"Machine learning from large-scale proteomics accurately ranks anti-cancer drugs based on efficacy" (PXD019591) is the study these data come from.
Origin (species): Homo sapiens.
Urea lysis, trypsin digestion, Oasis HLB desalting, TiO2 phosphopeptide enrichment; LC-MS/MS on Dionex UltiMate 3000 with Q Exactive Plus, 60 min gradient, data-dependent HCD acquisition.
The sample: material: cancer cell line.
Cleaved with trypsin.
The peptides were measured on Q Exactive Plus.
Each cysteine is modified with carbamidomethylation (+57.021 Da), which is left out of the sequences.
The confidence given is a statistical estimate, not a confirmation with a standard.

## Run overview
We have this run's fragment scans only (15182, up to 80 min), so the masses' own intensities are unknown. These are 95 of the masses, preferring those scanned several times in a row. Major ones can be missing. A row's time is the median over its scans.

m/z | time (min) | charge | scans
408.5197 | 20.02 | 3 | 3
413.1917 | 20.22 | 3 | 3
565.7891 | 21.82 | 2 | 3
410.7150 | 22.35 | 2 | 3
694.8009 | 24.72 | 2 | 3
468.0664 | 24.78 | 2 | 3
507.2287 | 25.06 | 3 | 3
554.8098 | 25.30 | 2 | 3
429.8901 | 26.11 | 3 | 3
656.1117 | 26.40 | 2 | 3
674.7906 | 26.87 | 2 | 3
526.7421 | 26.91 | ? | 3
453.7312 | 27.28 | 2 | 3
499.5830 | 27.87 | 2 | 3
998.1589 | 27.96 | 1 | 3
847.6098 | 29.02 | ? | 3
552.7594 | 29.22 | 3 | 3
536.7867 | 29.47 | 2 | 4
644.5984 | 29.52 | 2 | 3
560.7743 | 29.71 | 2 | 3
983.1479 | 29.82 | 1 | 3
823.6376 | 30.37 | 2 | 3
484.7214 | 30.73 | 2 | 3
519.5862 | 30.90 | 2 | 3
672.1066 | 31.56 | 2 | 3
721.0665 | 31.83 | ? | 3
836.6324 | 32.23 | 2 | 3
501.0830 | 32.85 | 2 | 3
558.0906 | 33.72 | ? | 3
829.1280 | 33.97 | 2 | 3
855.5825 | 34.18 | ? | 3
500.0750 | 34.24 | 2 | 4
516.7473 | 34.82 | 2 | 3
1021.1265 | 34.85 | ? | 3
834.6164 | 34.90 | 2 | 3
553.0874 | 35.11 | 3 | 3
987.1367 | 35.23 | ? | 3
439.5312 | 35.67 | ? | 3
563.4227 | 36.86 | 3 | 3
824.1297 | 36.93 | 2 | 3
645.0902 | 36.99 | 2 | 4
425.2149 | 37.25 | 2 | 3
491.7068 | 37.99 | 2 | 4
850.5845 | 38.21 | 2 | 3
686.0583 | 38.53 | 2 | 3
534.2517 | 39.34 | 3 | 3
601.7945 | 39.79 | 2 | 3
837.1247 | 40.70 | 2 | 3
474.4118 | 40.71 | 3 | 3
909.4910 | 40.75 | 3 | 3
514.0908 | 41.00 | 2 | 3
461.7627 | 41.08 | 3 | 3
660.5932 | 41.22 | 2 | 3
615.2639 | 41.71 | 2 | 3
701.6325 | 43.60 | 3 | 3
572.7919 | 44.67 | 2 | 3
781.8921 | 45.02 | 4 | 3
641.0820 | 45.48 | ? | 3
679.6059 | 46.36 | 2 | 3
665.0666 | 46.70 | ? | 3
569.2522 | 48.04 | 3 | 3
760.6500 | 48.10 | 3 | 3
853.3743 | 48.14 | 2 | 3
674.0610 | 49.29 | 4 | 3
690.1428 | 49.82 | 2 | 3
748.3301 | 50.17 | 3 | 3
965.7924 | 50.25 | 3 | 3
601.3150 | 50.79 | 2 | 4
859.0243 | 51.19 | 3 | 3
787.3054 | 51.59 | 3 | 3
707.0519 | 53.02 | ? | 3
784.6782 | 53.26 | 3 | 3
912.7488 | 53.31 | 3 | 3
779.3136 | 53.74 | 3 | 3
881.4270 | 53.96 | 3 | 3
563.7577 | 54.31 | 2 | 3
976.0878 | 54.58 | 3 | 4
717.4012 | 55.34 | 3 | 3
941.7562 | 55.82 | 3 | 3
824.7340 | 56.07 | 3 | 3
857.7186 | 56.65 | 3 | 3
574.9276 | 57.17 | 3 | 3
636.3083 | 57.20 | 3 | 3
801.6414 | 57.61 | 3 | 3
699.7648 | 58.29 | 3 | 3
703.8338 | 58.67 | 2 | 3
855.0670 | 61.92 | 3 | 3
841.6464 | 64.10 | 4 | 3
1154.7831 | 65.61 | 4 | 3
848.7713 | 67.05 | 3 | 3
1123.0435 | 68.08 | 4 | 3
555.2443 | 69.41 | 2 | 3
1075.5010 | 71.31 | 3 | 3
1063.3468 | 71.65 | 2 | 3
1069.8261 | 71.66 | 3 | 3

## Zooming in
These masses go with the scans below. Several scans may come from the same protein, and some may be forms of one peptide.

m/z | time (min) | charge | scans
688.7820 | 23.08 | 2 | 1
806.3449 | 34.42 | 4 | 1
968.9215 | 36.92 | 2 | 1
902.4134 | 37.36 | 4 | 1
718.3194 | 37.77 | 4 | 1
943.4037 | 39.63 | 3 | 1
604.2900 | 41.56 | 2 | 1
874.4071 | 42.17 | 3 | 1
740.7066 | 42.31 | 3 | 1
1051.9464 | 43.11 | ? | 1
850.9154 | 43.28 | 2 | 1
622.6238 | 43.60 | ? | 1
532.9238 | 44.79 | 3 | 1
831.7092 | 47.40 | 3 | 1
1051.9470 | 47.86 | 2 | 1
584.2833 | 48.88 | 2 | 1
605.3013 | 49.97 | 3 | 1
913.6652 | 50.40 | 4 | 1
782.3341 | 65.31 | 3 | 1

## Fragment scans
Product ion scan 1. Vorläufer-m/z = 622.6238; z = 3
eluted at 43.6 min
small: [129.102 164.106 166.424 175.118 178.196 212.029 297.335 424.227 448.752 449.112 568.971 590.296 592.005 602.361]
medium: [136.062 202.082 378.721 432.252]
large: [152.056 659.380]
Candidates, best first:
* SNIHSSVM[Oxidation]AS[Phospho]PGGLSAVR (weak)
* SNIHSS[Phospho]VM[Oxidation]ASPGGLSAVR (very weak)
* SNIHS[Phospho]SVM[Oxidation]ASPGGLSAVR (very weak)
Assignments for the leading candidate:
m/z 175.118: y1
m/z 202.082: b2
m/z 378.721: y8^2
m/z 432.252: y4
m/z 448.752: y10-98^2
m/z 602.361: y6
m/z 659.380: y7

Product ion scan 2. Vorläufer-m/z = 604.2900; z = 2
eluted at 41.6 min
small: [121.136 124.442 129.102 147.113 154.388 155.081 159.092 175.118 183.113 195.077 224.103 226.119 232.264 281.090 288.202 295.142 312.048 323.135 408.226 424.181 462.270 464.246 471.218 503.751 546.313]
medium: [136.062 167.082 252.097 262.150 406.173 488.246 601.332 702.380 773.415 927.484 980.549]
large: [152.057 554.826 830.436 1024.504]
Candidates, best first:
* IS[Phospho]PGATLPESR (very strong)
Assignments:
m/z 175.118: y1
m/z 183.113: b2-98
m/z 226.119: internal PGA
m/z 262.150: y2
m/z 281.090: b2
m/z 408.226: b5-98
m/z 464.246: y9^2
m/z 471.218: y4-17
m/z 488.246: y4
m/z 601.332: y5
m/z 702.380: y6
m/z 773.415: y7
m/z 830.436: y8
m/z 927.484: y9

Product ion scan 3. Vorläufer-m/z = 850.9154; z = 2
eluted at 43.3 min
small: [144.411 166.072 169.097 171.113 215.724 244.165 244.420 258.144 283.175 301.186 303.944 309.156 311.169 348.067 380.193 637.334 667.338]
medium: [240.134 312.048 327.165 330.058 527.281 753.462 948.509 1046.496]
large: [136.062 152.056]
Candidates, best first:
* LGSAPAASPALAS[Phospho]PEGPK (strong)
Assignments:
m/z 171.113: b2
m/z 240.134: b3-18
m/z 244.165: y2
m/z 258.144: b3
m/z 283.175: y3-18
m/z 301.186: y3
m/z 311.169: b4-18
m/z 327.165: internal SAPA
m/z 527.281: y5
m/z 637.334: b8-18
m/z 667.338: y7-98
m/z 948.509: y10-98
m/z 1046.496: y10

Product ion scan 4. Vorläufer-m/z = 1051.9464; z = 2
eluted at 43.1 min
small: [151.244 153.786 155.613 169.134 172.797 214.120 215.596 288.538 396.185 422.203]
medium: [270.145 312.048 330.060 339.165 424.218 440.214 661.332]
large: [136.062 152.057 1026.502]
Candidates, best first:
* TPAS[Phospho]TPVSGTPQAS[Phospho]PM[Oxidation]IER (very weak)
* TPAST[Phospho]PVSGTPQAS[Phospho]PM[Oxidation]IER (very weak)
* TPASTPVS[Phospho]GTPQAS[Phospho]PM[Oxidation]IER (very weak)
* TPASTPVSGT[Phospho]PQAS[Phospho]PM[Oxidation]IER (very weak)
Assignments for the leading candidate:
m/z 270.145: b3
m/z 339.165: b4-98
m/z 440.214: b5-98
m/z 661.332: y5
m/z 1026.502: y9-98

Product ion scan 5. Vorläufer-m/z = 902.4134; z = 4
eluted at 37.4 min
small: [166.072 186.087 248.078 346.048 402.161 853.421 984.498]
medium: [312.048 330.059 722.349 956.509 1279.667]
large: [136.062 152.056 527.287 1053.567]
Candidates, best first:
* GQDTPKPAGQHGSLS[Phospho]PAAAHTAS[Phospho]PEPPTQSGPLTR (weak)
* GQDTPKPAGQHGS[Phospho]LSPAAAHTAS[Phospho]PEPPTQSGPLTR (very weak)
* GQDT[Phospho]PKPAGQHGSLSPAAAHTAS[Phospho]PEPPTQSGPLTR (very weak)
* GQDTPKPAGQHGSLS[Phospho]PAAAHT[Phospho]ASPEPPTQSGPLTR (very weak)
Assignments for the leading candidate:
m/z 186.087: b2
m/z 402.161: b4
m/z 527.287: y10^2
m/z 722.349: b15-98^2
m/z 956.509: y9
m/z 984.498: y20-98^2
m/z 1053.567: y10
m/z 1279.667: y12

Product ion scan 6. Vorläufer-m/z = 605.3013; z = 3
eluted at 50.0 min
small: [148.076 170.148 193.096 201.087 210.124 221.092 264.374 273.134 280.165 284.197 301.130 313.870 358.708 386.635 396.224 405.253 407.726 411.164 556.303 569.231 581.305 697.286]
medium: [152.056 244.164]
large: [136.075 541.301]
Candidates, best first:
* YGLIYHASLVGQTS[Phospho]PK (strong)
Assignments:
m/z 136.075: Imm-Y
m/z 193.096: a2
m/z 221.092: b2
m/z 244.164: y2
m/z 273.134: internal YH-28
m/z 284.197: internal GLI
m/z 301.130: internal YH
m/z 411.164: y3
m/z 697.286: y6

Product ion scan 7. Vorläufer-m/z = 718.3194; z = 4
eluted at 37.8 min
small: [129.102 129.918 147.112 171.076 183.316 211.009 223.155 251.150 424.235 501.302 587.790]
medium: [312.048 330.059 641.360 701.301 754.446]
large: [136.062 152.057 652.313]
Candidates, best first:
* HIKEEPLS[Phospho]EEEPCTSTAIAS[Phospho]PEKK (strong)
Assignments:
m/z 129.102: y1-18
m/z 147.112: y1
m/z 223.155: a2
m/z 251.150: b2
m/z 424.235: b7^2
m/z 501.302: y4
m/z 587.790: b10-98^2
m/z 641.360: y6-98
m/z 652.313: b11-98^2
m/z 701.301: b11^2
m/z 754.446: y7-98

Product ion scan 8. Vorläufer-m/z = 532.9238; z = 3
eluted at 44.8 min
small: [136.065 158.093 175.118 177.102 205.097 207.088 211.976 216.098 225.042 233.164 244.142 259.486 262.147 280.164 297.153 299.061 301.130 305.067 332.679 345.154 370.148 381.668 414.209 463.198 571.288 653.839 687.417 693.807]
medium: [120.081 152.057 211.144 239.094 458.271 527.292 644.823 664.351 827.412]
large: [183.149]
Candidates, best first:
* PIFGGTVYHS[Phospho]PVSR (very strong)
Assignments:
m/z 120.081: Imm-F
m/z 158.093: y1-17
m/z 175.118: y1
m/z 177.102: internal FG-28
m/z 183.149: a2
m/z 205.097: internal FG
m/z 211.144: b2
m/z 216.098: internal GGT
m/z 244.142: y2-18
m/z 262.147: y2
m/z 301.130: internal YH
m/z 332.679: y6-98^2
m/z 381.668: y6^2
m/z 414.209: y7-98^2
m/z 458.271: y4
m/z 463.198: y7^2
m/z 527.292: y5-98
m/z 571.288: y11-98^2
m/z 644.823: y12-98^2
m/z 664.351: y6-98
m/z 693.807: y12^2
m/z 827.412: y7-98

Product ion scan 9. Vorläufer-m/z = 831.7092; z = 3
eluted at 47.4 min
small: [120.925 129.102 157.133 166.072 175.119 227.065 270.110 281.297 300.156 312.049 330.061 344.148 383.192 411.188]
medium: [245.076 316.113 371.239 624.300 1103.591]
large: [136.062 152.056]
Candidates, best first:
* EDALDDSVSSSSVHASPLASS[Phospho]PVR (very weak)
* EDALDDSVSSSSVHAS[Phospho]PLASSPVR (very weak)
* EDALDDSVSSSSVHASPLAS[Phospho]SPVR (very weak)
Assignments for the leading candidate:
m/z 175.119: y1
m/z 227.065: b2-18
m/z 245.076: b2
m/z 300.156: internal DAL
m/z 316.113: b3
m/z 344.148: internal LDD
m/z 371.239: y3
m/z 411.188: b4-18
m/z 1103.591: y11-98

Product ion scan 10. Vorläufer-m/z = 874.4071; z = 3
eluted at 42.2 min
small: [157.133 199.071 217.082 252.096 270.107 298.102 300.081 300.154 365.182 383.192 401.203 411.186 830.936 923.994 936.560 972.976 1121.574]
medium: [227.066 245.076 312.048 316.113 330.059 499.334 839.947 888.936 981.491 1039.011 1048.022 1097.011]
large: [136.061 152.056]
Candidates, best first:
* EDALDDSVSSSSVHASPLASS[Phospho]PVRK (moderate)
* EDALDDSVSSSSVHASPLAS[Phospho]SPVRK (very weak)
Assignments for the leading candidate:
m/z 217.082: a2
m/z 227.066: b2-18
m/z 245.076: b2
m/z 298.102: b3-18
m/z 300.154: internal DAL
m/z 316.113: b3
m/z 411.186: b4-18
m/z 499.334: y4
m/z 839.947: y17-98^2
m/z 888.936: y17^2
m/z 936.560: y9-98
m/z 972.976: y19-18^2
m/z 1048.022: y21-98^2
m/z 1097.011: y21^2
m/z 1121.574: y10

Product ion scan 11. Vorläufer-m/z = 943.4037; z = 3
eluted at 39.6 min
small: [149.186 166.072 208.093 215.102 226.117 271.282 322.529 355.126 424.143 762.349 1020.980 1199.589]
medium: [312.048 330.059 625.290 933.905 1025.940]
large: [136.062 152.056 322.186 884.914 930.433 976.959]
Candidates, best first:
* VDSSTNSSPSPQQSESLS[Phospho]PAHTSDFR (moderate)
* VDSSTNSSPSPQQSES[Phospho]LSPAHTSDFR (very weak)
Assignments for the leading candidate:
m/z 215.102: b2
m/z 226.117: internal PQ
m/z 322.186: y2
m/z 625.290: y5
m/z 762.349: y6
m/z 884.914: y16-98^2
m/z 930.433: y8
m/z 933.905: y16^2
m/z 976.959: y18-98^2
m/z 1025.940: y18^2
m/z 1199.589: y11-98

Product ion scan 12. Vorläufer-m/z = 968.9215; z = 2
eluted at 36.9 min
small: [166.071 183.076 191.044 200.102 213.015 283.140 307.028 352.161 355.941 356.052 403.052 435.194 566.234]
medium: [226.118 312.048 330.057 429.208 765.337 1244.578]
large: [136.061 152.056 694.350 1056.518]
Candidates, best first:
* AQTS[Phospho]PQGMPQHPPAPQGQ (moderate)
* AQT[Phospho]SPQGMPQHPPAPQGQ (very weak)
Assignments for the leading candidate:
m/z 183.076: b2-17
m/z 200.102: b2
m/z 226.118: internal PQ
m/z 283.140: b3-18
m/z 429.208: y4
m/z 694.350: y7
m/z 1056.518: y10
m/z 1244.578: y12

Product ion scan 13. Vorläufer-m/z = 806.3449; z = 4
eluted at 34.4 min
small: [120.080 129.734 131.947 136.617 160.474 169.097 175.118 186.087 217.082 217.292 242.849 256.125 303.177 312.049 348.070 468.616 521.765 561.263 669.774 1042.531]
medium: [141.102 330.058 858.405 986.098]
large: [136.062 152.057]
Candidates, best first:
* APSEEELHGDQTDFGQGSQS[Phospho]PQKQEEQR (moderate)
* APSEEELHGDQTDFGQGS[Phospho]QSPQKQEEQR (very weak)
Assignments for the leading candidate:
m/z 120.080: Imm-F
m/z 141.102: a2
m/z 169.097: b2
m/z 175.118: y1
m/z 256.125: b3
m/z 303.177: y2
m/z 521.765: y8^2
m/z 561.263: y4
m/z 858.405: y15-98^2
m/z 1042.531: y8

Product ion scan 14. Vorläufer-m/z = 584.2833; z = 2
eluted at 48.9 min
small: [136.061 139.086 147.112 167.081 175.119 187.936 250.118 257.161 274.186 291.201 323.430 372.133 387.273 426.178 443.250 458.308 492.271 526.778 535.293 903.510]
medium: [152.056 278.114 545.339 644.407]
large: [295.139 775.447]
Candidates, best first:
* S[Phospho]PQMVSAIVR (very strong)
Assignments:
m/z 167.081: b2-98
m/z 175.119: y1
m/z 257.161: y2-17
m/z 274.186: y2
m/z 295.139: b3-98
m/z 387.273: y3
m/z 426.178: b4-98
m/z 443.250: y8-18^2
m/z 458.308: y4
m/z 492.271: y9-17^2
m/z 535.293: parent-98^2
m/z 545.339: y5
m/z 644.407: y6
m/z 775.447: y7
m/z 903.510: y8

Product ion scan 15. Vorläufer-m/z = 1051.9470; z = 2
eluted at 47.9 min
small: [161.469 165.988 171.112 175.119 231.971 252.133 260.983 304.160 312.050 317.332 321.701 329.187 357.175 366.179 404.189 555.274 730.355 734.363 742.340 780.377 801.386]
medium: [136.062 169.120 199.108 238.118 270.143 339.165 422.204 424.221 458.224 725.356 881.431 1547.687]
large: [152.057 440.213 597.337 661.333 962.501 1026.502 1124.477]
Candidates, best first:
* TPASTPVS[Phospho]GTPQAS[Phospho]PM[Oxidation]IER (strong)
* TPASTPVSGT[Phospho]PQAS[Phospho]PM[Oxidation]IER (very weak)
Assignments for the leading candidate:
m/z 171.112: a2
m/z 175.119: y1
m/z 199.108: b2
m/z 252.133: b3-18
m/z 270.143: b3
m/z 304.160: y2
m/z 339.165: b4-18
m/z 357.175: b4
m/z 440.213: b5-18
m/z 458.224: b5
m/z 555.274: b6
m/z 597.337: y5-64
m/z 661.333: y5
m/z 730.355: y6-98
m/z 780.377: b9-98
m/z 801.386: y7-98
m/z 881.431: b10-98
m/z 1026.502: y9-98
m/z 1124.477: y9
m/z 1547.687: y14-98

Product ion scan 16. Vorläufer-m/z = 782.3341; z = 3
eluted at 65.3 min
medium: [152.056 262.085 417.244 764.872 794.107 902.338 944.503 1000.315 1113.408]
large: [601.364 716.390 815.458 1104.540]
Candidates, best first:
* SNDRNS[Phospho]MDIQCEVDALLER (weak)
* S[Phospho]NDRNSMDIQCEVDALLER (weak)
Assignments for the leading candidate:
m/z 417.244: y3
m/z 601.364: y5
m/z 716.390: y6
m/z 815.458: y7
m/z 902.338: b8-98
m/z 944.503: y8
m/z 1000.315: b8
m/z 1104.540: y9
m/z 1113.408: b9

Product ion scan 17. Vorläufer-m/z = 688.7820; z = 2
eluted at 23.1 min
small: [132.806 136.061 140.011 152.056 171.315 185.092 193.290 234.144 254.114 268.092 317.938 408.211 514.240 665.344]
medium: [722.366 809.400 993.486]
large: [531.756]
Candidates, best first:
* DTS[Phospho]PSSGSAVSSSK (strong)
Assignments:
m/z 185.092: internal PS
m/z 234.144: y2
m/z 408.211: y4
m/z 531.756: y12-98^2
m/z 665.344: y7
m/z 722.366: y8
m/z 809.400: y9
m/z 993.486: y11

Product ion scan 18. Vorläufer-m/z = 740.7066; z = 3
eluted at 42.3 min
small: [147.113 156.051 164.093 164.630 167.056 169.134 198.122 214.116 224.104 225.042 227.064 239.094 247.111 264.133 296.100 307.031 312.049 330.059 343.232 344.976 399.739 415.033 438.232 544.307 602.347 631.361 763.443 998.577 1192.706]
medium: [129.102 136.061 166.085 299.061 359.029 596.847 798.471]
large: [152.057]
Candidates, best first:
* KS[Phospho]PSGPVKS[Phospho]PPLSPVGTTPVK (strong)
Assignments:
m/z 129.102: y1-18
m/z 147.113: y1
m/z 198.122: b2-98
m/z 296.100: b2
m/z 343.232: y3
m/z 399.739: y8^2
m/z 438.232: internal PSGPV
m/z 596.847: y12^2
m/z 602.347: y6
m/z 631.361: y13-98^2
m/z 763.443: b8-98
m/z 798.471: y8
m/z 998.577: y10
m/z 1192.706: y12

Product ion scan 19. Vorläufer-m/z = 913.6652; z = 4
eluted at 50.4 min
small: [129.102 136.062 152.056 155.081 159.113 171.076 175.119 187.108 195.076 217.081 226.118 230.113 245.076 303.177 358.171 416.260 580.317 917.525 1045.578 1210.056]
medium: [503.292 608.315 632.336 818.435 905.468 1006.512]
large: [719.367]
Candidates, best first:
* TQQLHPVLQKPS[Phospho]VFGNDSDDDDETSVSESLQR (weak)
* TQQLHPVLQKPSVFGNDS[Phospho]DDDDETSVSESLQR (weak)
Assignments for the leading candidate:
m/z 159.113: internal SV-28
m/z 175.119: y1
m/z 187.108: internal SV
m/z 217.081: internal SE
m/z 230.113: b2
m/z 245.076: internal DE
m/z 303.177: y2
m/z 358.171: b3
m/z 416.260: y3
m/z 503.292: y4
m/z 580.317: a5
m/z 608.315: b5
m/z 632.336: y5
m/z 719.367: y6
m/z 818.435: y7
m/z 905.468: y8
m/z 917.525: b8
m/z 1006.512: y9
m/z 1045.578: b9
m/z 1210.056: b22-98^2

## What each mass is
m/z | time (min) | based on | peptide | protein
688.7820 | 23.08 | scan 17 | DTS[Phospho]PSSGSAVSSSK | PPHLN1
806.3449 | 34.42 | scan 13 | APSEEELHGDQTDFGQGSQS[Phospho]PQKQEEQR (site uncertain) | SSH3
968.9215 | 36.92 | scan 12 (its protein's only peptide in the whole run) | AQTS[Phospho]PQGMPQHPPAPQGQ (site uncertain) | FUBP1 (rests on one peptide)
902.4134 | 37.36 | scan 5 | GQDTPKPAGQHGSLS[Phospho]PAAAHTAS[Phospho]PEPPTQSGPLTR (only a guess) | RBBP8NL, if the peptide is right
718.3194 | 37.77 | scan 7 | HIKEEPLS[Phospho]EEEPCTSTAIAS[Phospho]PEKK | NOP58
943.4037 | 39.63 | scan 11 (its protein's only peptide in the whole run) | VDSSTNSSPSPQQSESLS[Phospho]PAHTSDFR (site uncertain) | BCL7B (rests on one peptide)
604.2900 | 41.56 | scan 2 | IS[Phospho]PGATLPESR | RBBP8NL
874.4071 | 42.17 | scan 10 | EDALDDSVSSSSVHASPLASS[Phospho]PVRK (site uncertain) | RANBP2 (or a close relative)
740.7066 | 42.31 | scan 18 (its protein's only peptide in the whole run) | KS[Phospho]PSGPVKS[Phospho]PPLSPVGTTPVK | C2orf49 (rests on one peptide)
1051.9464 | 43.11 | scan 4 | TPAS[Phospho]TPVSGTPQAS[Phospho]PM[Oxidation]IER (site uncertain) | BAIAP2L1
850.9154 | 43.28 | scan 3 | LGSAPAASPALAS[Phospho]PEGPK | CCDC9B
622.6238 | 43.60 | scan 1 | SNIHSSVM[Oxidation]AS[Phospho]PGGLSAVR (site uncertain) | ANLN
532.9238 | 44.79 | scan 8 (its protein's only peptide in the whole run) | PIFGGTVYHS[Phospho]PVSR | PRC1 (or a close relative) (rests on one peptide)
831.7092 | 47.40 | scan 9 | EDALDDSVSSSSVHASPLASS[Phospho]PVR (only a guess) | RANBP2 (or a close relative), if the peptide is right
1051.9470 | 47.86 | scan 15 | TPASTPVS[Phospho]GTPQAS[Phospho]PM[Oxidation]IER (site uncertain) | BAIAP2L1
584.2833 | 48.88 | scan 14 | S[Phospho]PQMVSAIVR | CTNNB1
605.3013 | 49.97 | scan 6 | YGLIYHASLVGQTS[Phospho]PK | NOP58
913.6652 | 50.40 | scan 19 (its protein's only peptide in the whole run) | TQQLHPVLQKPS[Phospho]VFGNDSDDDDETSVSESLQR (site uncertain) | NSRP1 (rests on one peptide)
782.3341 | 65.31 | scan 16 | SNDRNS[Phospho]MDIQCEVDALLER (site uncertain) | KIF23 (or a close relative)

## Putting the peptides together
- Scans 6 and 7: 2 peptides of Nucleolar protein 58 (NOP58, Q9Y2X3). These scans cover residues 338-353 and 495-518 of its 529 residues.